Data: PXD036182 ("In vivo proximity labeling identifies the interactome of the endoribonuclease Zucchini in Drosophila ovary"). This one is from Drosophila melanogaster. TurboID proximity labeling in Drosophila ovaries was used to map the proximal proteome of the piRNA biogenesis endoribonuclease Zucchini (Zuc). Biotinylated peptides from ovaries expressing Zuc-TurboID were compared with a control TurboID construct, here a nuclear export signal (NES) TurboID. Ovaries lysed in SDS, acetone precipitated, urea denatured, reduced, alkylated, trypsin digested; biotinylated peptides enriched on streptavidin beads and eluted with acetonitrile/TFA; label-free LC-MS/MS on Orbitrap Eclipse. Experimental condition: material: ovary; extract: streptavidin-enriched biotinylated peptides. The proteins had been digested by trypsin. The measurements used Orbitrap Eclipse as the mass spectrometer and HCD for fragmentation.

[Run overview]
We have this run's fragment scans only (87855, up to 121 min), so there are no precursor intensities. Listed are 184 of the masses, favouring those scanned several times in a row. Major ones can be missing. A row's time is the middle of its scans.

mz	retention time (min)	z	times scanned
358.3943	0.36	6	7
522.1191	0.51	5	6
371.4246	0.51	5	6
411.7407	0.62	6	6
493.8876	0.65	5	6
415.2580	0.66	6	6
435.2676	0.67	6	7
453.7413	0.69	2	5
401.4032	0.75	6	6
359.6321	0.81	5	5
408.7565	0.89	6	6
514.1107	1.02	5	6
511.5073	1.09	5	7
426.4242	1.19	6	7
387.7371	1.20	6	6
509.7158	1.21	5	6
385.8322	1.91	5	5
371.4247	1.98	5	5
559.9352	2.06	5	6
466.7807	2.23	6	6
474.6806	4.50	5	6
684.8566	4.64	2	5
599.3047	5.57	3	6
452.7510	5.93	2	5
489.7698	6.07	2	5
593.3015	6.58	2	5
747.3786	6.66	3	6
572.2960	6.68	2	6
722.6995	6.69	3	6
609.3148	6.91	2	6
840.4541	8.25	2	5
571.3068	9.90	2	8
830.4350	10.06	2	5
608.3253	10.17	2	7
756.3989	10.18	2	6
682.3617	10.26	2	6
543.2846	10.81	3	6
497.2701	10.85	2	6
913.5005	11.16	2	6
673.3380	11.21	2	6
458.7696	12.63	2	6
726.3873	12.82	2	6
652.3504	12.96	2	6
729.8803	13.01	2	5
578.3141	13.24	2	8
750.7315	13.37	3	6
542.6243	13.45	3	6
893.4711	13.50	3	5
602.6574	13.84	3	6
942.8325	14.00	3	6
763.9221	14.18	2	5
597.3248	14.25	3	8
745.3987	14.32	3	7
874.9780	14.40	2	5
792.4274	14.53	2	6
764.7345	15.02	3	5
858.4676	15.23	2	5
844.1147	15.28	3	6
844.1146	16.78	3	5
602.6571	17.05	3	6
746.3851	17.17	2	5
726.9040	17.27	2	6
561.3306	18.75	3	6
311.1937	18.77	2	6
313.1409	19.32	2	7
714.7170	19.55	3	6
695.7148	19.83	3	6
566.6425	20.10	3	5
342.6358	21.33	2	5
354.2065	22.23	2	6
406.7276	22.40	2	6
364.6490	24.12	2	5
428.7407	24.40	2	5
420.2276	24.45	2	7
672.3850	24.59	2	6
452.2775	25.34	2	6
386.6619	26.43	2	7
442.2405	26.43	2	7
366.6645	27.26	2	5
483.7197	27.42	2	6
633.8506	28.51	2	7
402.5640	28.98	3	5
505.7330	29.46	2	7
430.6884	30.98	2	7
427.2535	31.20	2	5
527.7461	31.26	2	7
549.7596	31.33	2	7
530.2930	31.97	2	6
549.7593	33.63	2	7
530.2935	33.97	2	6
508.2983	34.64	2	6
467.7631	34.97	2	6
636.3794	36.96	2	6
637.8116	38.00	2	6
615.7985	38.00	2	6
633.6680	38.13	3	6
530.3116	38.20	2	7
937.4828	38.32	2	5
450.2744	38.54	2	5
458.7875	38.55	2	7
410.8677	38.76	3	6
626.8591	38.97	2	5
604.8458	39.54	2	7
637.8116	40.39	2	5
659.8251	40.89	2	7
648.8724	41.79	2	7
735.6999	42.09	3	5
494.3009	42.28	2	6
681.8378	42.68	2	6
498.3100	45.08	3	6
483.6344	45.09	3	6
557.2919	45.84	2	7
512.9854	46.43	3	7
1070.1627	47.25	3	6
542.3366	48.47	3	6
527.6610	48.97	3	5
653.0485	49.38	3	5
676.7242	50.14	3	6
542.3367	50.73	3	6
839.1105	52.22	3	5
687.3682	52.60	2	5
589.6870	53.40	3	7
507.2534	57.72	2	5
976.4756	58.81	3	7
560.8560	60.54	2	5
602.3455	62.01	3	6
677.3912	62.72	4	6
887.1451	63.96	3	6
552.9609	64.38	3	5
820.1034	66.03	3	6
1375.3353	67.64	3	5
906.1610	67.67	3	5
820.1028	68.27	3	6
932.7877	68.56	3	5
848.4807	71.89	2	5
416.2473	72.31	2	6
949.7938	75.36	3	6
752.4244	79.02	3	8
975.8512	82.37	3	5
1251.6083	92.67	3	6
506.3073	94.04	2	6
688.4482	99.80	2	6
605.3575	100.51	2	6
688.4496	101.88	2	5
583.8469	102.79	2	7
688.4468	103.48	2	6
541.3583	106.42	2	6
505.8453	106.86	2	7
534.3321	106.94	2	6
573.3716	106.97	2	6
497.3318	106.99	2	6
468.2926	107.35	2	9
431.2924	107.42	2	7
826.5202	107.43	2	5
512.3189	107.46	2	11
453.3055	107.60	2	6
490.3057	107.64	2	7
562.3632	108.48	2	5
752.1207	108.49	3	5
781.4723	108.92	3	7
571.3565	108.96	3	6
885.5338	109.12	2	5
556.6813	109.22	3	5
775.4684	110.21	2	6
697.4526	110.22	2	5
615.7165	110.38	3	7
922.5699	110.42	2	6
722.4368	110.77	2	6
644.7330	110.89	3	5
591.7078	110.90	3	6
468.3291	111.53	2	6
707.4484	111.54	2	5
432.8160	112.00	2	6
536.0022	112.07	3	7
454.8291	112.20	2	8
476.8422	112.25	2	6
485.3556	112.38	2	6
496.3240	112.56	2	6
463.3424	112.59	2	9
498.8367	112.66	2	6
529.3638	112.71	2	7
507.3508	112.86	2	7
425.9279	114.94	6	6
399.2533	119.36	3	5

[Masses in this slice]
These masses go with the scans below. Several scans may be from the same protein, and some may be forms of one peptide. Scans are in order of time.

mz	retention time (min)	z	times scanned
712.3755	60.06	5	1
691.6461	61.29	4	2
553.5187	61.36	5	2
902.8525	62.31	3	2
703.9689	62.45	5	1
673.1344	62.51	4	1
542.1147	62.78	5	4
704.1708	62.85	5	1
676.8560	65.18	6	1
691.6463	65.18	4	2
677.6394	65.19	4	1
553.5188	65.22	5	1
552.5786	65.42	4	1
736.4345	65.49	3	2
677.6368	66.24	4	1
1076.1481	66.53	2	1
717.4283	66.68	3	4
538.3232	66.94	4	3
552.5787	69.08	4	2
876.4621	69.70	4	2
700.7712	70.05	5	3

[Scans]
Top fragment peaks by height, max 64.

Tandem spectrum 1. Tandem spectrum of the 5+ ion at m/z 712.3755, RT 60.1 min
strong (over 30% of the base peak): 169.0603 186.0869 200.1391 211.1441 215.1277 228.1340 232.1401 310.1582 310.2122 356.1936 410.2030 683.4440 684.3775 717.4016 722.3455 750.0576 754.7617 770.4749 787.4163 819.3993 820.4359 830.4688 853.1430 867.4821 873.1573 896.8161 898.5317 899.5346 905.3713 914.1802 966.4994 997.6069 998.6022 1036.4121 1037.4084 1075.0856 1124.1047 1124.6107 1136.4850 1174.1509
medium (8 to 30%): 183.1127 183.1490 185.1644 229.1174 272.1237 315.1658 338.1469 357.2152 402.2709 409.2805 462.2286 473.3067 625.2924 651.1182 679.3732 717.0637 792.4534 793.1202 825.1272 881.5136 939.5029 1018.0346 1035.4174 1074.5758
Fragment ions: b3 = 338.1469, y7²⁺ = 410.2030, y4 = 462.2286, y5 = 625.2924, y6 = 722.3455, y7 = 819.3993
Top candidate: EHALLAFTLGVKQLIVGVNK[+42.0106]M[+15.9949]DSSEPPYSEAR [30%]; EHALLAFTLGVK[+42.0106]QLIVGVNKM[+15.9949]DSSEPPYSEAR [25%]; none of these [45%]
Same sequence; the site is what is uncertain.
Protein: Elongation factor 1-alpha 1 (eEF1alpha1, P08736), if the peptide is right

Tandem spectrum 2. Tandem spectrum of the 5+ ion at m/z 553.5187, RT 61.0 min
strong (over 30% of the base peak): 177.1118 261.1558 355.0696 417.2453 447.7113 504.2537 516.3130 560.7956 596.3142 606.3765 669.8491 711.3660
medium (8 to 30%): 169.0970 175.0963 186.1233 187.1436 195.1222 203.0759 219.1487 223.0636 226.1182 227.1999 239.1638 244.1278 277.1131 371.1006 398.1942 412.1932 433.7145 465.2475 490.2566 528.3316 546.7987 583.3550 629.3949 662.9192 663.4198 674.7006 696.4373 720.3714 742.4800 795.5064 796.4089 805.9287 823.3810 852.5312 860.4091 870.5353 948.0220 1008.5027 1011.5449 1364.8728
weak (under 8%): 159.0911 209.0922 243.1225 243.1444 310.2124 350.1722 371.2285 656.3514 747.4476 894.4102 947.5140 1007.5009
Fragment ions: y2-H2O = 243.1444, y2-NH3 = 244.1278, y2 = 261.1558, internal-TLGV = 371.2285, b7²⁺ = 412.1932, y4 = 417.2453, b8²⁺ = 447.7113, b9²⁺ = 504.2537, y5 = 516.3130, y9²⁺ = 528.3316, b10²⁺ = 560.7956, b11²⁺ = 596.3142, y11²⁺ = 606.3765, y6 = 629.3949, y12²⁺ = 662.9192, b12²⁺ = 669.8491, b18³⁺ = 674.7006, b13-H2O²⁺ = 711.3660, b13²⁺ = 720.3714, y7 = 742.4800, b7 = 823.3810, y8 = 870.5353, b8 = 894.4102, b17²⁺ = 947.5140, b17²⁺ isotope = 948.0220, b9 = 1007.5009, b9 isotope = 1008.5027, b18²⁺ = 1011.5449
Top candidate: NGQTREHALLAFTLGVK[+57.0215]QLIVGVNK [90%]
Protein: Elongation factor 1-alpha 1 (eEF1alpha1, P08736) (or a close relative)

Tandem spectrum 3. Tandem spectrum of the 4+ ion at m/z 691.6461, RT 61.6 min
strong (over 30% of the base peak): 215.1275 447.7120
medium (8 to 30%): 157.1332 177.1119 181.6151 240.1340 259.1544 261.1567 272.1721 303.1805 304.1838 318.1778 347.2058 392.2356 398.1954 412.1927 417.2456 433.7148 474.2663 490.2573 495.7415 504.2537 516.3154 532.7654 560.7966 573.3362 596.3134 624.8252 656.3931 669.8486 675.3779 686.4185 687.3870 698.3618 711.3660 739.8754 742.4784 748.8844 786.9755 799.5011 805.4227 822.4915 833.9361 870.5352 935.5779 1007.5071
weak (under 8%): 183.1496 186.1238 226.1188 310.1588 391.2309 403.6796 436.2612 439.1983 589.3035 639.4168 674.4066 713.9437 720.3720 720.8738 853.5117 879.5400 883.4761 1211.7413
The same neutral mass and time as scan 2, whose b11²⁺, b12²⁺, b13²⁺, y2, y4, y5, y7 and y8 are here too. So it is probably the same peptide, though this scan can't settle it alone.
Fragment ions: nothing assigned
Top candidate: not identified

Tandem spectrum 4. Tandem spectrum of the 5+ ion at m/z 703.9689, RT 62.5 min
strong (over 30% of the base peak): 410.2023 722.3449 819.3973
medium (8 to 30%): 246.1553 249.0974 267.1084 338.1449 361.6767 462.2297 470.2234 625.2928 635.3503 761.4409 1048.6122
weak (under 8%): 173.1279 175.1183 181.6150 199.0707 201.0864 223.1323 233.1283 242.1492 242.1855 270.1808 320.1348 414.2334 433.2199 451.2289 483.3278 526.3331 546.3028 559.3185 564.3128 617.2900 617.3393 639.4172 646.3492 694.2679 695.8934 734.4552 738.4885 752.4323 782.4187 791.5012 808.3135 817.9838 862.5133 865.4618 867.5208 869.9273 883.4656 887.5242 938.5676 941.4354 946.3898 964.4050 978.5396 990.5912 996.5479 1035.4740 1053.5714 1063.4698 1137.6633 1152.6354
Fragment ions: y1 = 175.1183, internal-EA = 201.0864, internal-QL = 242.1492, y2 = 246.1553, b2-H2O = 249.0974, b2 = 267.1084, internal-LGV = 270.1808, b3-H2O = 320.1348, b3 = 338.1449, y6²⁺ = 361.6767, y7²⁺ = 410.2023, b4-H2O = 433.2199, b4 = 451.2289, y4 = 462.2297, internal-KQLI = 483.3278, b5-H2O = 546.3028, b5 = 564.3128, b6-H2O = 617.3393, y5 = 625.2928, b6 = 635.3503, b13-H2O²⁺ = 695.8934, y6 = 722.3449, b14-H2O²⁺ = 752.4323, b14²⁺ = 761.4409, b7 = 782.4187, b15²⁺ = 817.9838, y7 = 819.3973, b8-H2O = 865.4618, b16²⁺ = 867.5208, b8 = 883.4656, y17²⁺ = 941.4354, b9-H2O = 978.5396, b9 = 996.5479, y9 = 1035.4740, b10 = 1053.5714, b11 = 1152.6354
Top candidate: EHALLAFTLGVKQLIVGVNKM[+15.9949]DSSEPPYSEAR [99%]
Protein: Elongation factor 1-alpha 1 (eEF1alpha1, P08736)

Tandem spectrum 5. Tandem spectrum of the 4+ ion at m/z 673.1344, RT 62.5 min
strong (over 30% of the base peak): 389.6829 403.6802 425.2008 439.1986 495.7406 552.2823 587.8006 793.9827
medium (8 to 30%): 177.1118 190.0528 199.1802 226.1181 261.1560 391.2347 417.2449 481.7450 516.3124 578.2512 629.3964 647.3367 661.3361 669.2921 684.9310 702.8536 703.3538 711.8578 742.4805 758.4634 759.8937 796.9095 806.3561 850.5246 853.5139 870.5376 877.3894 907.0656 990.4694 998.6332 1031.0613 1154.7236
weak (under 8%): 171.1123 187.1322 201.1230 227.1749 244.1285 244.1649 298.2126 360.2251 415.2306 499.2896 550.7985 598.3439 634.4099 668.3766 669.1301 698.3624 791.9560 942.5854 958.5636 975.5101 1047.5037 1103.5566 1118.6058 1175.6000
Fragment ions: internal-LG = 171.1123, internal-LL-CO = 199.1802, internal-LL = 227.1749, y2-NH3 = 244.1285, y2 = 261.1560, internal-ALL = 298.2126, y3 = 360.2251, b7²⁺ = 403.6802, y4 = 417.2449, b8²⁺ = 439.1986, b9²⁺ = 495.7406, y5-NH3 = 499.2896, y5 = 516.3124, b10²⁺ = 552.2823, b11²⁺ = 587.8006, y6 = 629.3964, y12²⁺ = 634.4099, b12²⁺ = 661.3361, b6 = 669.2921, y13²⁺ = 684.9310, b13-H2O²⁺ = 702.8536, b13-H2O²⁺ isotope = 703.3538, b13²⁺ = 711.8578, y7 = 742.4805, y14²⁺ = 758.4634, b14-NH3²⁺ = 759.8937, y15²⁺ = 793.9827, b15²⁺ = 796.9095, b7 = 806.3561, y16²⁺ = 850.5246, y8-NH3 = 853.5139, y8 = 870.5376, b8 = 877.3894, y17²⁺ = 907.0656, y18²⁺ = 942.5854, b9 = 990.4694, y9 = 998.6332, b19²⁺ = 1031.0613, b10 = 1103.5566, y11 = 1154.7236
Top candidate: N[-17.0265]GQTREHALLAFTLGVKQLIVGVNK [45%]; NGQ[-17.0265]TREHALLAFTLGVKQLIVGVNK [25%]; none of these [30%]
Same sequence; the site is what is uncertain.
Protein: Elongation factor 1-alpha 1 (eEF1alpha1, P08736) (or a close relative), if the peptide is right

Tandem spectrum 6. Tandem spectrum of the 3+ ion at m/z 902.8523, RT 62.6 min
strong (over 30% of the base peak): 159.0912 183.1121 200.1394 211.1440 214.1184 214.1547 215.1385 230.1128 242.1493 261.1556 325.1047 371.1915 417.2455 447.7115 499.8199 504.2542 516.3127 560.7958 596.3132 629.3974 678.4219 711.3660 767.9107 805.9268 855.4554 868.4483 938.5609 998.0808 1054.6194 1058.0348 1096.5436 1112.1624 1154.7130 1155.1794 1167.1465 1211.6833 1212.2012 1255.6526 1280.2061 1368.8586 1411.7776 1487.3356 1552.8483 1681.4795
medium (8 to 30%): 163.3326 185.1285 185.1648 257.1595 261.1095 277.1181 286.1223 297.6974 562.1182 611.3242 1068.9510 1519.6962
Compared with scan 2, the neutral mass is about 57.02 Da lighter. The peaks in common include scan 2's b8²⁺, b9²⁺, b10²⁺, b11²⁺, y2, y4, y5 and y6. Shifted by that mass, divided by the ion's charge: scan 2's y9²⁺ to 499.8199.
Fragment ions: y2 = 261.1556, y4 = 417.2455, b8²⁺ = 447.7115, y9²⁺ = 499.8199, b9²⁺ = 504.2542, y5 = 516.3127, b10²⁺ = 560.7958, b11²⁺ = 596.3132, y6 = 629.3974, b13-H2O²⁺ = 711.3660, b14-H2O²⁺ = 767.9107, y13 = 1368.8586
Top candidate: NGQTREHALLAFTLGVKQLIVGVNK [90%]
Protein: Elongation factor 1-alpha 1 (eEF1alpha1, P08736) (or a close relative)

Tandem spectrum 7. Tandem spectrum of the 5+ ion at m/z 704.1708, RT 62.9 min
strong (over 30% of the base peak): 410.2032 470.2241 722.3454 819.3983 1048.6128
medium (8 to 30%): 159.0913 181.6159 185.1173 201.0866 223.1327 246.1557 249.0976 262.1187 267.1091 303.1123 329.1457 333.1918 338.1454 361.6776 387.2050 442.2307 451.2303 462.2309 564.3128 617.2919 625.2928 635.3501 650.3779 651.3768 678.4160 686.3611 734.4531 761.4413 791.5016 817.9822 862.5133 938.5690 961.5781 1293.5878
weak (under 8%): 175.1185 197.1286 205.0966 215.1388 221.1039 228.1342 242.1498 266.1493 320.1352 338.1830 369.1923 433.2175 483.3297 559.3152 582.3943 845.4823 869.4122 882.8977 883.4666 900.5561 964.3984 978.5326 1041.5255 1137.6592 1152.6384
Fragment ions: y1 = 175.1185, internal-TL-H2O = 197.1286, internal-EA = 201.0866, internal-TL = 215.1388, internal-QL = 242.1498, y2 = 246.1557, b2-H2O = 249.0976, b2 = 267.1091, b3-H2O = 320.1352, b3 = 338.1454, y6²⁺ = 361.6776, y7²⁺ = 410.2032, b4-H2O = 433.2175, b4 = 451.2303, y4 = 462.2309, internal-KQLI = 483.3297, b5 = 564.3128, y5 = 625.2928, b6 = 635.3501, y6 = 722.3454, b14²⁺ = 761.4413, b15²⁺ = 817.9822, y7 = 819.3983, y16-H2O²⁺ = 882.8977, b8 = 883.4666, b9-H2O = 978.5326, b11 = 1152.6384
Top candidate: EHALLAFTLGVKQLIVGVNKM[+15.9949]DSSEPPYSEAR as its M+1 isotope [90%]
Protein: Elongation factor 1-alpha 1 (eEF1alpha1, P08736)

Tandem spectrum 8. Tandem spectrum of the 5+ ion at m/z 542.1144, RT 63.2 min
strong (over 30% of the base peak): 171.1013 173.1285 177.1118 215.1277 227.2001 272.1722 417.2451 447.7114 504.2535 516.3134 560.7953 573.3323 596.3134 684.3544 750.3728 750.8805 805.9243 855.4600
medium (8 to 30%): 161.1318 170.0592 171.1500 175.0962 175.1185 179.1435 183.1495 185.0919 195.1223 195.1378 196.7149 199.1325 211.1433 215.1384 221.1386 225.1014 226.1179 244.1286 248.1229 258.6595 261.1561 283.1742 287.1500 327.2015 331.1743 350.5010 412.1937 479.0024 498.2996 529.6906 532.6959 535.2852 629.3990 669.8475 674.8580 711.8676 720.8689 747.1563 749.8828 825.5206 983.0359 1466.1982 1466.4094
Same neutral mass as scan 6, at another charge. Recurring here: scan 6's b8²⁺, b9²⁺, b10²⁺, b11²⁺, y2, y4, y5 and y6.
Fragment ions: y2-NH3 = 244.1286, y5²⁺ = 258.6595, y2 = 261.1561, b7²⁺ = 412.1937, y4 = 417.2451, b8²⁺ = 447.7114, b9²⁺ = 504.2535, y5 = 516.3134, b10²⁺ = 560.7953, b11²⁺ = 596.3134, y6 = 629.3990, b12²⁺ = 669.8475, b18²⁺ = 983.0359
Top candidate: NGQTREHALLAFTLGVKQLIVGVNK [90%]
Protein: Elongation factor 1-alpha 1 (eEF1alpha1, P08736) (or a close relative)

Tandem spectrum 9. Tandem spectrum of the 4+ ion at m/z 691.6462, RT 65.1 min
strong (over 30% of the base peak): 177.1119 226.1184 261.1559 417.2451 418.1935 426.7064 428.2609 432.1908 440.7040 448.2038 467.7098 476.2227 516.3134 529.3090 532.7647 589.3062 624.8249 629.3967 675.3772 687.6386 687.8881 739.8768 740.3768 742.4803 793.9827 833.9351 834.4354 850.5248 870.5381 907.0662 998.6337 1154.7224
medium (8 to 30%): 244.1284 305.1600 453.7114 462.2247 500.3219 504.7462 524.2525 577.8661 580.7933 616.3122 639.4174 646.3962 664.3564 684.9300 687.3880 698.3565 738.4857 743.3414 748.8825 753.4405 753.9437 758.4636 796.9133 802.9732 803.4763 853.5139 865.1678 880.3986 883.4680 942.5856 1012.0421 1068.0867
Fragment ions: y2-NH3 = 244.1284, y2 = 261.1559, y4 = 417.2451, b7-NH3²⁺ = 432.1908, b7²⁺ = 440.7040, b8-NH3²⁺ = 467.7098, b8²⁺ = 476.2227, y5 = 516.3134, b9-NH3²⁺ = 524.2525, b9²⁺ = 532.7647, y11²⁺ = 577.8661, b10-NH3²⁺ = 580.7933, b10²⁺ = 589.3062, b11-NH3²⁺ = 616.3122, b11²⁺ = 624.8249, y6 = 629.3967, y13²⁺ = 684.9300, precursor-NH3⁴⁺ = 687.3880, precursor-NH3⁴⁺ isotope = 687.6386, precursor-NH3⁴⁺ 2nd isotope = 687.8881, b12²⁺ = 698.3565, b13-H2O²⁺ = 739.8768, b13-H2O²⁺ isotope = 740.3768, y7 = 742.4803, b6 = 743.3414, b13²⁺ = 748.8825, y14²⁺ = 758.4636, y15²⁺ = 793.9827, b14-NH3²⁺ = 796.9133, b15²⁺ = 833.9351, b15²⁺ isotope = 834.4354, y16²⁺ = 850.5248, y8-NH3 = 853.5139, y8 = 870.5381, b7 = 880.3986, b16²⁺ = 883.4680, y17²⁺ = 907.0662, y18²⁺ = 942.5856, y9 = 998.6337, b19²⁺ = 1068.0867, y11 = 1154.7224
Top candidate: [+57.0215]-NGQTREHALLAFTLGVKQLIVGVNK [40%]; NGQTREH[+57.0215]ALLAFTLGVKQLIVGVNK [5%]; NGQTRE[+57.0215]HALLAFTLGVKQLIVGVNK [5%]; none of these [50%]
Same sequence; the site is what is uncertain.
Protein: Elongation factor 1-alpha 1 (eEF1alpha1, P08736) (or a close relative), if the peptide is right

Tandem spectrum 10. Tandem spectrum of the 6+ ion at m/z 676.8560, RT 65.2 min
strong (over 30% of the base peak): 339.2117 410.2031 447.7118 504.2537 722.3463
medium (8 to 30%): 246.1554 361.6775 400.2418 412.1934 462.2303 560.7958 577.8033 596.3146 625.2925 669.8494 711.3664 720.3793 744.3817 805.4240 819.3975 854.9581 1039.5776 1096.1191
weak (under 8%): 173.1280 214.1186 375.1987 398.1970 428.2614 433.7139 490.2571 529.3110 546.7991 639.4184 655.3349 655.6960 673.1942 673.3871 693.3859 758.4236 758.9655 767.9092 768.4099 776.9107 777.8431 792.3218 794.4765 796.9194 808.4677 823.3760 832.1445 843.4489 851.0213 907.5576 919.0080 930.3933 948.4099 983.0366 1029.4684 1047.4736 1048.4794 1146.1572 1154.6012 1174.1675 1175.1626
Compared with scan 2, this peptide measures about 1292.54 Da heavier. Shared peaks include scan 2's b7, b7²⁺, b8²⁺, b9²⁺, b10²⁺, b11²⁺, b12²⁺ and b13²⁺.
Fragment ions: internal-VN = 214.1186, y2 = 246.1554, y6²⁺ = 361.6775, y3 = 375.1987, y7²⁺ = 410.2031, b7²⁺ = 412.1934, b8²⁺ = 447.7118, y4 = 462.2303, b9²⁺ = 504.2537, b10²⁺ = 560.7958, b11²⁺ = 596.3146, y5 = 625.2925, b18³⁺ = 655.6960, b12²⁺ = 669.8494, b19³⁺ = 693.3859, b13-H2O²⁺ = 711.3664, b13²⁺ = 720.3793, y6 = 722.3463, b14-H2O²⁺ = 767.9092, b14-H2O²⁺ isotope = 768.4099, b14²⁺ = 776.9107, b15-NH3²⁺ = 796.9194, b15²⁺ = 805.4240, y7 = 819.3975, b7 = 823.3760, b16²⁺ = 854.9581, b17²⁺ = 919.0080, b18²⁺ = 983.0366, b19²⁺ = 1039.5776, b20²⁺ = 1096.1191, b22²⁺ = 1174.1675
Top candidate: NGQTREHALLAFTLGVKQLIVGVNKMDSSEPPYSEAR [99%]
Protein: Elongation factor 1-alpha 1 (eEF1alpha1, P08736)

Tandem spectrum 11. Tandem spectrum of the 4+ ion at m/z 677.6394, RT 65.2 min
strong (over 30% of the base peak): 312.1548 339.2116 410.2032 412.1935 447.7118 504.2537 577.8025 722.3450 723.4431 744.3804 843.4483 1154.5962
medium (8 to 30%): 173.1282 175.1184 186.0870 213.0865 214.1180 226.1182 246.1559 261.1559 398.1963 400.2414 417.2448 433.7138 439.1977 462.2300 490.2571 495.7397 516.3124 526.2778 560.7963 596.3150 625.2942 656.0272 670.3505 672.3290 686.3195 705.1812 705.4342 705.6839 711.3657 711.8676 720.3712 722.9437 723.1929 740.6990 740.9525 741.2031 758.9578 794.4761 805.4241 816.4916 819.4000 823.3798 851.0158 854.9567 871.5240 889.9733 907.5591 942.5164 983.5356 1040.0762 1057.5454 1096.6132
Against scan 8, the neutral mass is about 0.99 Da heavier. Recurring here: that scan's b7²⁺, b8²⁺, b9²⁺, b10²⁺, b11²⁺, y2, y4 and y5. Shifted by that mass, divided by the ion's charge: scan 8's b18²⁺ to 983.5356.
Fragment ions: y2 = 261.1559, b7²⁺ = 412.1935, y4 = 417.2448, b8-NH3²⁺ = 439.1977, b8²⁺ = 447.7118, b9-NH3²⁺ = 495.7397, b9²⁺ = 504.2537, y5 = 516.3124, b10²⁺ = 560.7963, b11²⁺ = 596.3150, b18³⁺ = 656.0272, b6 = 686.3195, b13-H2O²⁺ = 711.3657, b13-H2O²⁺ isotope = 711.8676, b13²⁺ = 720.3712, y14²⁺ = 758.9578, y15²⁺ = 794.4761, b15²⁺ = 805.4241, b7 = 823.3798, y16²⁺ = 851.0158, b16²⁺ = 854.9567, y8 = 871.5240, y17²⁺ = 907.5591, b18²⁺ = 983.5356, b19²⁺ = 1040.0762, b20²⁺ = 1096.6132
Top candidate: NGQTREHALLAFTLGVKQ[+0.9840]LIVGVNK [98%]
Protein: Elongation factor 1-alpha 1 (eEF1alpha1, P08736) (or a close relative)

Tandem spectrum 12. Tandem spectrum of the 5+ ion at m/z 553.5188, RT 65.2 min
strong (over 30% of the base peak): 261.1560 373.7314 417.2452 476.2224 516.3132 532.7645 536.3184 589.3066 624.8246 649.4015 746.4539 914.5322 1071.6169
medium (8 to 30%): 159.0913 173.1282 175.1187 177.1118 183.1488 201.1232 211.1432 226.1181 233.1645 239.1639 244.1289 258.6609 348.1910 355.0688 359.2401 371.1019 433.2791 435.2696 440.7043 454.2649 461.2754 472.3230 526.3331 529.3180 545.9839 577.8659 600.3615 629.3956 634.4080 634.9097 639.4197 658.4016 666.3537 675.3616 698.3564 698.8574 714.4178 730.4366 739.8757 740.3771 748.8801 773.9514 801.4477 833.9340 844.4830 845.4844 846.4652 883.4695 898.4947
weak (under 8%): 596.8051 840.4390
Fragment ions: y2-NH3 = 244.1289, y5²⁺ = 258.6609, y2 = 261.1560, y4 = 417.2452, b7²⁺ = 440.7043, b8²⁺ = 476.2224, y5 = 516.3132, b9²⁺ = 532.7645, y11²⁺ = 577.8659, b10²⁺ = 589.3066, b11²⁺ = 624.8246, y6 = 629.3956, y12²⁺ = 634.4080, y12²⁺ isotope = 634.9097, b12²⁺ = 698.3564, b12²⁺ isotope = 698.8574, b13-H2O²⁺ = 739.8757, b13-H2O²⁺ isotope = 740.3771, b13²⁺ = 748.8801, b15²⁺ = 833.9340, b16²⁺ = 883.4695
Top candidate: NGQTREH[+57.0215]ALLAFTLGVKQLIVGVNK [30%]; [+57.0215]-NGQTREHALLAFTLGVKQLIVGVNK [25%]; none of these [45%]
Same sequence; the site is what is uncertain.
Protein: Elongation factor 1-alpha 1 (eEF1alpha1, P08736) (or a close relative), if the peptide is right

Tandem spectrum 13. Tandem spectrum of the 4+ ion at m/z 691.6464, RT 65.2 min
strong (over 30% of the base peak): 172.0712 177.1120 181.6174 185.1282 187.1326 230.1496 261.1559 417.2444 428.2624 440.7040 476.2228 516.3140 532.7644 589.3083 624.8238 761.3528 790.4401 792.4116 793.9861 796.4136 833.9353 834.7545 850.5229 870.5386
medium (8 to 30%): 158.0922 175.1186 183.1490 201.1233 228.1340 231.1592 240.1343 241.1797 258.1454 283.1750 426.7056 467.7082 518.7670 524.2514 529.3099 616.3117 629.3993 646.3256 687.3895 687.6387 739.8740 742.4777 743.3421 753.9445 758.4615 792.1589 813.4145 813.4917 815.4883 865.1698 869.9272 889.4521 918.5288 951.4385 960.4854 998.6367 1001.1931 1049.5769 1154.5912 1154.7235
Fragment ions: b1 = 172.0712, internal-AL = 185.1282, y2 = 261.1559, y4 = 417.2444, b7²⁺ = 440.7040, b8-NH3²⁺ = 467.7082, b8²⁺ = 476.2228, y5 = 516.3140, b9-NH3²⁺ = 524.2514, b9²⁺ = 532.7644, b10²⁺ = 589.3083, b11-NH3²⁺ = 616.3117, b11²⁺ = 624.8238, y6 = 629.3993, precursor-NH3⁴⁺ = 687.3895, precursor-NH3⁴⁺ isotope = 687.6387, b13-H2O²⁺ = 739.8740, y7 = 742.4777, b6 = 743.3421, y14²⁺ = 758.4615, y15²⁺ = 793.9861, b14-H2O²⁺ = 796.4136, b15²⁺ = 833.9353, y16²⁺ = 850.5229, y8 = 870.5386, b8 = 951.4385, y9 = 998.6367, y11 = 1154.7235
Top candidate: [+57.0215]-NGQTREHALLAFTLGVKQLIVGVNK [15%]; NGQTREH[+57.0215]ALLAFTLGVKQLIVGVNK [15%]; NGQTRE[+57.0215]HALLAFTLGVKQLIVGVNK [10%]; none of these [60%]
Same sequence; the site is what is uncertain.
Protein: Elongation factor 1-alpha 1 (eEF1alpha1, P08736) (or a close relative), if the peptide is right

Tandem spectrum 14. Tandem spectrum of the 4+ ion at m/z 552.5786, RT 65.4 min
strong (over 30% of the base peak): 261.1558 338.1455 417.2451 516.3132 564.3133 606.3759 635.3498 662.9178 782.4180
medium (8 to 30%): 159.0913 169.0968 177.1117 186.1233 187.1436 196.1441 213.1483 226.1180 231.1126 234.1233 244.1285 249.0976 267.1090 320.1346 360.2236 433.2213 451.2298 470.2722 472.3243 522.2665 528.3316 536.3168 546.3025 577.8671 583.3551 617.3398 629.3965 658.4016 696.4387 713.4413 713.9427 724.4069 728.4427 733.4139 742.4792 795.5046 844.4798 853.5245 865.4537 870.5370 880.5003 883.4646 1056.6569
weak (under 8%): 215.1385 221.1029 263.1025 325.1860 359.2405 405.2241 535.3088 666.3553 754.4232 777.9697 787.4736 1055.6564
Relative to scan 6, this peptide measures about 499.25 Da lighter. The peaks in common include that scan's y2, y4, y5 and y6.
Fragment ions: internal-TL-CO = 187.1436, internal-TL = 215.1385, b4²⁺ = 226.1180, y2-NH3 = 244.1285, b2-H2O = 249.0976, y2 = 261.1558, b2 = 267.1090, b3-H2O = 320.1346, b3 = 338.1455, y3 = 360.2236, y4 = 417.2451, b4-H2O = 433.2213, b4 = 451.2298, internal-GVK[+57.0215]Q = 470.2722, y5 = 516.3132, y9²⁺ = 528.3316, a5 = 536.3168, b5-H2O = 546.3025, b5 = 564.3133, y10²⁺ = 577.8671, y11²⁺ = 606.3759, b6-H2O = 617.3398, y6 = 629.3965, b6 = 635.3498, y12²⁺ = 662.9178, y13²⁺ = 713.4413, y13²⁺ isotope = 713.9427, b13-H2O²⁺ = 724.4069, b13²⁺ = 733.4139, y7 = 742.4792, a7 = 754.4232, y14-H2O²⁺ = 777.9697, b7 = 782.4180, b8-H2O = 865.4537, y8 = 870.5370, b8 = 883.4646, y9 = 1055.6564, y9 isotope = 1056.6569
Top candidate: EHALLAFTLGVK[+57.0215]QLIVGVNK [75%]; none of these [25%]
Protein: Elongation factor 1-alpha 1 (eEF1alpha1, P08736) (or a close relative), if the peptide is right

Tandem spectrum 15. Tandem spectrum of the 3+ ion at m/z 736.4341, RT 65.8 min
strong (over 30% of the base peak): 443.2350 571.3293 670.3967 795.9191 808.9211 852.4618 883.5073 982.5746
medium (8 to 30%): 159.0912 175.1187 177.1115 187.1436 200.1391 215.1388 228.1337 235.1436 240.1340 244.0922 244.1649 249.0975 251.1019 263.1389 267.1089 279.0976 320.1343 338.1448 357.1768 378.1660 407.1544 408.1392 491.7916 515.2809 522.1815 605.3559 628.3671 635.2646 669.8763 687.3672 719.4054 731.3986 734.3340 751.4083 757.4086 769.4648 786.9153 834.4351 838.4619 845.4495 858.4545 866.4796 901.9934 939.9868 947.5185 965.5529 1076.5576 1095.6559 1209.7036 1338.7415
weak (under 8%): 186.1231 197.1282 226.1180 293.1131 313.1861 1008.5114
Fragment ions: nothing assigned
Top candidate: no confident match

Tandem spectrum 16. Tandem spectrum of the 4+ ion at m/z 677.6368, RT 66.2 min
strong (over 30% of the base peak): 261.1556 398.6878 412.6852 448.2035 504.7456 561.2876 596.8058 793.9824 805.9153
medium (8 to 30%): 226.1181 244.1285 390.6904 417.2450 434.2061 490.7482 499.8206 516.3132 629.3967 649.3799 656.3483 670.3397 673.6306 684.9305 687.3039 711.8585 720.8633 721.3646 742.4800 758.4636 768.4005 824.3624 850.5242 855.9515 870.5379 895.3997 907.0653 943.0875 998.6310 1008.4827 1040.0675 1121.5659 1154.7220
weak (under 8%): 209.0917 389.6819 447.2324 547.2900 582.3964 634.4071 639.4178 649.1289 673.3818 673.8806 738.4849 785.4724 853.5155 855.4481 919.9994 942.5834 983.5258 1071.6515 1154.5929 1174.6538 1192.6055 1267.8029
Same precursor as scan 11. A modification may sit on another residue here, which would move the fragments between the two sites. Shared peaks include scan 11's b18²⁺, b19²⁺, y2, y4 and y5.
Fragment ions: y2-NH3 = 244.1285, y2 = 261.1556, b7²⁺ = 412.6852, y4 = 417.2450, b12³⁺ = 447.2324, b8²⁺ = 448.2035, y9²⁺ = 499.8206, b9²⁺ = 504.7456, y5 = 516.3132, b10²⁺ = 561.2876, b11²⁺ = 596.8058, y6 = 629.3967, y12²⁺ = 634.4071, b12²⁺ = 670.3397, precursor-NH3⁴⁺ = 673.3818, precursor-NH3⁴⁺ isotope = 673.6306, precursor-NH3⁴⁺ 2nd isotope = 673.8806, y13²⁺ = 684.9305, b6 = 687.3039, b13-H2O²⁺ = 711.8585, b13²⁺ = 720.8633, b13²⁺ isotope = 721.3646, y7 = 742.4800, y14²⁺ = 758.4636, b14-H2O²⁺ = 768.4005, y15-NH3²⁺ = 785.4724, y15²⁺ = 793.9824, b15²⁺ = 805.9153, b7 = 824.3624, y16²⁺ = 850.5242, y8-NH3 = 853.5155, b16²⁺ = 855.4481, b16²⁺ isotope = 855.9515, y8 = 870.5379, b8 = 895.3997, y17²⁺ = 907.0653, y18²⁺ = 942.5834, y18²⁺ isotope = 943.0875, b18²⁺ = 983.5258, y9 = 998.6310, b9 = 1008.4827, b19²⁺ = 1040.0675, b10 = 1121.5659, y11 = 1154.7220, b22²⁺ = 1174.6538, b11 = 1192.6055, y12 = 1267.8029
Top candidate: N[+0.9840]GQTREHALLAFTLGVKQLIVGVNK [75%]; NGQ[+0.9840]TREHALLAFTLGVKQLIVGVNK [15%]
Same sequence; the site is what is uncertain.
Protein: Elongation factor 1-alpha 1 (eEF1alpha1, P08736) (or a close relative)

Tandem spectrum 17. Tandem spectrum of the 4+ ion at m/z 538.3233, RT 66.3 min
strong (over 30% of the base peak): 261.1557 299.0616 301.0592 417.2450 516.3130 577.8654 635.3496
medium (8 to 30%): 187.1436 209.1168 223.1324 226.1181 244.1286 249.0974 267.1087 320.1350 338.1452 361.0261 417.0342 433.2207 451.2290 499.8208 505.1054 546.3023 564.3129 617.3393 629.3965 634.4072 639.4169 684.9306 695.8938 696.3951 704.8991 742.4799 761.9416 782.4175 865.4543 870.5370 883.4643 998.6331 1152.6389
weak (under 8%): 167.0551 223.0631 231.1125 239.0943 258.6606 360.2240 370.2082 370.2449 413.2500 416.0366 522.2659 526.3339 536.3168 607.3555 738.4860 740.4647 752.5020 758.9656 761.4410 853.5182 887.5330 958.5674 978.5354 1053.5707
Compared with scan 6, this peptide measures about 556.27 Da lighter. The peaks in common include scan 6's y2, y4, y5, y6 and y9²⁺. Moved by the same mass, divided by the ion's charge: that scan's b9²⁺ to 226.1181 (b4²⁺ here).
Fragment ions: b4²⁺ = 226.1181, y2-NH3 = 244.1286, b2-H2O = 249.0974, y5²⁺ = 258.6606, y2 = 261.1557, b2 = 267.1087, b3-H2O = 320.1350, b3 = 338.1452, y3 = 360.2240, internal-VGVN = 370.2082, internal-KQL = 370.2449, internal-GVKQ = 413.2500, y4 = 417.2450, b4-H2O = 433.2207, b4 = 451.2290, y9²⁺ = 499.8208, y5 = 516.3130, a5 = 536.3168, b5-H2O = 546.3023, b5 = 564.3129, y11²⁺ = 577.8654, a6 = 607.3555, b6-H2O = 617.3393, y6 = 629.3965, y12²⁺ = 634.4072, b6 = 635.3496, y13²⁺ = 684.9306, b13-H2O²⁺ = 695.8938, b13-H2O²⁺ isotope = 696.3951, b13²⁺ = 704.8991, y7 = 742.4799, b14²⁺ = 761.4410, b14²⁺ isotope = 761.9416, b7 = 782.4175, y8-NH3 = 853.5182, b8-H2O = 865.4543, y8 = 870.5370, b8 = 883.4643, b9-H2O = 978.5354, y9 = 998.6331, b10 = 1053.5707, b11 = 1152.6389
Top candidate: EHALLAFTLGVKQLIVGVNK [99%]
Protein: Elongation factor 1-alpha 1 (eEF1alpha1, P08736) (or a close relative)

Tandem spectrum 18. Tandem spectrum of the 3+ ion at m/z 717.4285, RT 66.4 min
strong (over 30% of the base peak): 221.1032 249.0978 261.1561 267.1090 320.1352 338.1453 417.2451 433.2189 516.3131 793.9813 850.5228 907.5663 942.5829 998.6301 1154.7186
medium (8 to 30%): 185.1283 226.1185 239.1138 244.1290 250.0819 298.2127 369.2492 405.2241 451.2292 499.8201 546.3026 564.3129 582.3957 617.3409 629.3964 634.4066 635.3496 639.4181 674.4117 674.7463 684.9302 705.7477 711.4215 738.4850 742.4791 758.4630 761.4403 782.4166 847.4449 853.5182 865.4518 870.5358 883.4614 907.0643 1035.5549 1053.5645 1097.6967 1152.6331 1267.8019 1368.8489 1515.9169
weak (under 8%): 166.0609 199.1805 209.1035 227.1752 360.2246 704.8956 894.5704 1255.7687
Same neutral mass as scan 17, in a different charge state and at about the same time. Shared peaks include that scan's y5, y6, y7, y8, y9, y9²⁺, y12²⁺ and y13²⁺.
Fragment ions: internal-AL = 185.1283, internal-LL-CO = 199.1805, internal-HA = 209.1035, b4²⁺ = 226.1185, internal-LL = 227.1752, a2 = 239.1138, y2-NH3 = 244.1290, b2-H2O = 249.0978, y2 = 261.1561, b2 = 267.1090, internal-ALL = 298.2127, b3-H2O = 320.1352, b3 = 338.1453, y3 = 360.2246, internal-ALLA = 369.2492, y4 = 417.2451, b4-H2O = 433.2189, b4 = 451.2292, y9²⁺ = 499.8201, y5 = 516.3131, b5-H2O = 546.3026, b5 = 564.3129, b6-H2O = 617.3409, y6 = 629.3964, y12²⁺ = 634.4066, b6 = 635.3496, y19³⁺ = 674.4117, y19³⁺ isotope = 674.7463, y13²⁺ = 684.9302, b13²⁺ = 704.8956, precursor-H2O³⁺ = 711.4215, y7 = 742.4791, y14²⁺ = 758.4630, b14²⁺ = 761.4403, b7 = 782.4166, y15²⁺ = 793.9813, y16²⁺ = 850.5228, y8-NH3 = 853.5182, b8-H2O = 865.4518, y8 = 870.5358, b8 = 883.4614, y17²⁺ = 907.0643, y17²⁺ isotope = 907.5663, y18²⁺ = 942.5829, y9 = 998.6301, b10-H2O = 1035.5549, b10 = 1053.5645, y10 = 1097.6967, b11 = 1152.6331, y11 = 1154.7186, y12 = 1267.8019, y13 = 1368.8489, y14 = 1515.9169
Top candidate: EHALLAFTLGVKQLIVGVNK [99%]
Protein: Elongation factor 1-alpha 1 (eEF1alpha1, P08736) (or a close relative)

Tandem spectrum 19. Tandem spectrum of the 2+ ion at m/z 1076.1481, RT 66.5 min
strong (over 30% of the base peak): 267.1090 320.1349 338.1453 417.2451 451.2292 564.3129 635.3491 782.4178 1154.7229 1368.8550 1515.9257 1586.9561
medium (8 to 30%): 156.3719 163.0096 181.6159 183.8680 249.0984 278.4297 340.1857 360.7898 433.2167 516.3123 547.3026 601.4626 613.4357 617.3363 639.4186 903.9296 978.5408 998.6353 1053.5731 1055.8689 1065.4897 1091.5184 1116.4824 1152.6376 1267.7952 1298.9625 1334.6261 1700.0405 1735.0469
Fragment ions: b2-H2O = 249.0984, b2 = 267.1090, b3-H2O = 320.1349, b3 = 338.1453, y4 = 417.2451, b4-H2O = 433.2167, b4 = 451.2292, y5 = 516.3123, b5 = 564.3129, b6-H2O = 617.3363, b6 = 635.3491, b7 = 782.4178, b9-H2O = 978.5408, y9 = 998.6353, b10 = 1053.5731, b11 = 1152.6376, y11 = 1154.7229, y13 = 1368.8550, y14 = 1515.9257, y15 = 1586.9561, y16 = 1700.0405
Top candidate: EHALLAFTLGVKQLIVGVNK as its M+1 isotope [90%]
Protein: Elongation factor 1-alpha 1 (eEF1alpha1, P08736) (or a close relative)

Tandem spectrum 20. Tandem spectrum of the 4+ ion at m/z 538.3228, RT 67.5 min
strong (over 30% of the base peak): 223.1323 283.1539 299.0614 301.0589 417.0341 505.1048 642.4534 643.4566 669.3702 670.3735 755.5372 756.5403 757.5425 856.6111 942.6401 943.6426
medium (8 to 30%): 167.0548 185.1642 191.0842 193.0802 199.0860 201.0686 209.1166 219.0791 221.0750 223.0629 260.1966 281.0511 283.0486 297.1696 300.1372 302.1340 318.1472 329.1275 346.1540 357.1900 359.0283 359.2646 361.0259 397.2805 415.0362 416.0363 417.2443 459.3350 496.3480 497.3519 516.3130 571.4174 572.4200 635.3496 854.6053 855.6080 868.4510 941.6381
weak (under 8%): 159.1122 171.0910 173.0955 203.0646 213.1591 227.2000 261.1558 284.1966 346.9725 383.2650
Same neutral mass as scan 18, in a different charge state. Shared peaks include scan 18's b6, y2, y4 and y5.
Fragment ions: y2 = 261.1558, y4 = 417.2443, y5 = 516.3130, b6 = 635.3496
Top candidate: EHALLAFTLGVKQLIVGVNK [60%]; none of these [40%]
Protein: Elongation factor 1-alpha 1 (eEF1alpha1, P08736) (or a close relative), if the peptide is right

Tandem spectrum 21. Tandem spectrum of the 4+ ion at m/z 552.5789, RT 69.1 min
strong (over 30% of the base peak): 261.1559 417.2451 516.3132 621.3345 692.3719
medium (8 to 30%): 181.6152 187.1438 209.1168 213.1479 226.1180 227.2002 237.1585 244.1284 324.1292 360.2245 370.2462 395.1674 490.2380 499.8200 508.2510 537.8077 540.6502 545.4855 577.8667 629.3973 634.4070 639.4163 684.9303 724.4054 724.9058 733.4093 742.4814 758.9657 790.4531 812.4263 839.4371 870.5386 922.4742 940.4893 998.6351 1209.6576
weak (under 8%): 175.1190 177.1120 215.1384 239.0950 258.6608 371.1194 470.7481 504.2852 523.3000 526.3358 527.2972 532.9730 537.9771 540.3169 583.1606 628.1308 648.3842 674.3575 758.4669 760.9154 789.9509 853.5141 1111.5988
Fragment ions: internal-TL-CO = 187.1438, internal-TL = 215.1384, y2-NH3 = 244.1284, y5²⁺ = 258.6608, y2 = 261.1559, b2 = 324.1292, y3 = 360.2245, internal-KQL = 370.2462, b3 = 395.1674, y4 = 417.2451, b8²⁺ = 470.7481, b4-H2O = 490.2380, y9²⁺ = 499.8200, b4 = 508.2510, y5 = 516.3132, y11²⁺ = 577.8667, b5 = 621.3345, y6 = 629.3973, y12²⁺ = 634.4070, b6-H2O = 674.3575, y13²⁺ = 684.9303, b6 = 692.3719, b13-H2O²⁺ = 724.4054, b13-NH3²⁺ = 724.9058, b13²⁺ = 733.4093, y7 = 742.4814, y14²⁺ = 758.4669, y14²⁺ isotope = 758.9657, b14²⁺ = 789.9509, b14²⁺ isotope = 790.4531, b7 = 839.4371, y8-NH3 = 853.5141, y8 = 870.5386, b8-H2O = 922.4742, b8 = 940.4893, y9 = 998.6351, b11 = 1209.6576
Top candidate: [+57.0215]-EHALLAFTLGVKQLIVGVNK [45%]; EH[+57.0215]ALLAFTLGVKQLIVGVNK [25%]; none of these [30%]
Same sequence; the site is what is uncertain.
Protein: Elongation factor 1-alpha 1 (eEF1alpha1, P08736) (or a close relative), if the peptide is right

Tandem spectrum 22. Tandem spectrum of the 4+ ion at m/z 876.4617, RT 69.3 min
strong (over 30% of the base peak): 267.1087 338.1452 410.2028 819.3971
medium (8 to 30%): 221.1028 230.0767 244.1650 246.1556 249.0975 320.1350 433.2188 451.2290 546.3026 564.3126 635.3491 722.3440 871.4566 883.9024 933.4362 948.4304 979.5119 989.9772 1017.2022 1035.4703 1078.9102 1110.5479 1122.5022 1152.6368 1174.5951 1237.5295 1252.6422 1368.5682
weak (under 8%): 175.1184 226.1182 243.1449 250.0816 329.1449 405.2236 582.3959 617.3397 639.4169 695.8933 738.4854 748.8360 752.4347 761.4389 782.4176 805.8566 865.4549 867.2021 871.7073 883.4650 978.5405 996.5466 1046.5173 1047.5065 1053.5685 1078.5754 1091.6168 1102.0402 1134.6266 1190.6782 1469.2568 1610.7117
Fragment ions: y1 = 175.1184, b4²⁺ = 226.1182, internal-NK = 243.1449, y2 = 246.1556, b2-H2O = 249.0975, b2 = 267.1087, b3-H2O = 320.1350, b3 = 338.1452, y7²⁺ = 410.2028, b4-H2O = 433.2188, b4 = 451.2290, b5-H2O = 546.3026, b5 = 564.3126, b6-H2O = 617.3397, b6 = 635.3491, b13-H2O²⁺ = 695.8933, y6 = 722.3440, y13²⁺ = 748.8360, b14-H2O²⁺ = 752.4347, b14²⁺ = 761.4389, b7 = 782.4176, y14²⁺ = 805.8566, y7 = 819.3971, b8-H2O = 865.4549, precursor-NH3⁴⁺ = 871.4566, precursor-NH3⁴⁺ isotope = 871.7073, b8 = 883.4650, y16²⁺ = 883.9024, y17²⁺ = 933.4362, y8 = 948.4304, b9-H2O = 978.5405, y27³⁺ = 979.5119, y18²⁺ = 989.9772, b9 = 996.5466, y28³⁺ = 1017.2022, y9 = 1035.4703, y19²⁺ = 1046.5173, b10 = 1053.5685, y30³⁺ = 1078.5754, y30³⁺ isotope = 1078.9102, y20-NH3²⁺ = 1102.0402, y20²⁺ = 1110.5479, y10 = 1122.5022, b11-H2O = 1134.6266, b11 = 1152.6368, y21²⁺ = 1174.5951, y11 = 1237.5295, y23²⁺ = 1252.6422, y12 = 1368.5682, y14 = 1610.7117
Top candidate: EHALLAFTLGVKQLIVGVNKMDSSEPPYSEAR as its M+3 isotope [99%]
Protein: Elongation factor 1-alpha 1 (eEF1alpha1, P08736)

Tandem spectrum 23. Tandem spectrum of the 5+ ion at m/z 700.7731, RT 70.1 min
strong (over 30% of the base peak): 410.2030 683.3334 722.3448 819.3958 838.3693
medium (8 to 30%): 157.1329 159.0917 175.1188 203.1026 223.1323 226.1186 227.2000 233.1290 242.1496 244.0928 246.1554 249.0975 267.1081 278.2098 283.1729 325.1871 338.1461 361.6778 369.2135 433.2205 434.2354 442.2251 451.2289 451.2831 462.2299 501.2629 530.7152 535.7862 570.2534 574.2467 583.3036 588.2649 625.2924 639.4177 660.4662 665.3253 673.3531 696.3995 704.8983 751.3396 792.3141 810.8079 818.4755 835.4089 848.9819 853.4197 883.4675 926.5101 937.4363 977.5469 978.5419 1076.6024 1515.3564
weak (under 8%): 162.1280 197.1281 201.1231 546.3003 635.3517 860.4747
Relative to scan 4, the neutral mass is about 15.98 Da lighter. The peaks in common include that scan's y1, y2, y4, y5, y6, y6²⁺, y7 and y7²⁺.
Fragment ions: y1 = 175.1188, b4²⁺ = 226.1186, internal-QL = 242.1496, y2 = 246.1554, b2-H2O = 249.0975, b2 = 267.1081, b3 = 338.1461, y6²⁺ = 361.6778, y7²⁺ = 410.2030, b4-H2O = 433.2205, b4 = 451.2289, y4 = 462.2299, b5-H2O = 546.3003, internal-PPYSE = 574.2467, y5 = 625.2924, b6 = 635.3517, b13²⁺ = 704.8983, y6 = 722.3448, y7 = 819.3958, b8 = 883.4675, b9-H2O = 978.5419
Top candidate: EHALLAFTLGVKQLIVGVNKMDSSEPPYSEAR [90%]
Protein: Elongation factor 1-alpha 1 (eEF1alpha1, P08736)

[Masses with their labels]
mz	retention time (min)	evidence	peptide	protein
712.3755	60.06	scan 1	EHALLAFTLGVKQLIVGVNK[+42.0106]M[+15.9949]DSSEPPYSEAR (only a guess)	eEF1alpha1, if the peptide is right
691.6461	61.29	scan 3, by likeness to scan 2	NGQTREHALLAFTLGVK[+57.0215]QLIVGVNK	eEF1alpha1 (or a close relative)
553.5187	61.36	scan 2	NGQTREHALLAFTLGVK[+57.0215]QLIVGVNK	eEF1alpha1 (or a close relative)
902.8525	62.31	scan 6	NGQTREHALLAFTLGVKQLIVGVNK	eEF1alpha1 (or a close relative)
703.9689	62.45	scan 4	EHALLAFTLGVKQLIVGVNKM[+15.9949]DSSEPPYSEAR	eEF1alpha1
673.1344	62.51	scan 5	N[-17.0265]GQTREHALLAFTLGVKQLIVGVNK (only a guess)	eEF1alpha1 (or a close relative), if the peptide is right
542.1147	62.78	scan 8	NGQTREHALLAFTLGVKQLIVGVNK	eEF1alpha1 (or a close relative)
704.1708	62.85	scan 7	EHALLAFTLGVKQLIVGVNKM[+15.9949]DSSEPPYSEAR as its M+1 isotope	eEF1alpha1
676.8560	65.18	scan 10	NGQTREHALLAFTLGVKQLIVGVNKMDSSEPPYSEAR	eEF1alpha1
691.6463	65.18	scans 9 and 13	[+57.0215]-NGQTREHALLAFTLGVKQLIVGVNK (only a guess)	eEF1alpha1 (or a close relative), if the peptide is right
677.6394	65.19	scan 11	NGQTREHALLAFTLGVKQ[+0.9840]LIVGVNK	eEF1alpha1 (or a close relative)
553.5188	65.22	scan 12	NGQTREH[+57.0215]ALLAFTLGVKQLIVGVNK (only a guess)	eEF1alpha1 (or a close relative), if the peptide is right
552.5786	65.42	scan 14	EHALLAFTLGVK[+57.0215]QLIVGVNK (uncertain)	eEF1alpha1 (or a close relative), if the peptide is right
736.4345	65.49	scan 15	unknown	-
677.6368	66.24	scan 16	N[+0.9840]GQTREHALLAFTLGVKQLIVGVNK (site uncertain)	eEF1alpha1 (or a close relative)
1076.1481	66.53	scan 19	EHALLAFTLGVKQLIVGVNK as its M+1 isotope	eEF1alpha1 (or a close relative)
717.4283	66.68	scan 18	EHALLAFTLGVKQLIVGVNK	eEF1alpha1 (or a close relative)
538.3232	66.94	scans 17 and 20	EHALLAFTLGVKQLIVGVNK	eEF1alpha1 (or a close relative)
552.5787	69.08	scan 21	[+57.0215]-EHALLAFTLGVKQLIVGVNK (only a guess)	eEF1alpha1 (or a close relative), if the peptide is right
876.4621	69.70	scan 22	EHALLAFTLGVKQLIVGVNKMDSSEPPYSEAR as its M+3 isotope	eEF1alpha1
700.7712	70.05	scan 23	EHALLAFTLGVKQLIVGVNKMDSSEPPYSEAR	eEF1alpha1

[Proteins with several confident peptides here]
- Scans 2, 4, 6, 7, 8, 10, 11, 16, 17, 18, 19, 22 and 23: 4 peptides of Elongation factor 1-alpha 1 (eEF1alpha1, P08736). These scans cover residues 130-166 of its 463 residues. 2 of the peptides could also come from a close relative. Scans 1, 5, 9, 12, 13, 14, 20 and 21 may belong here too.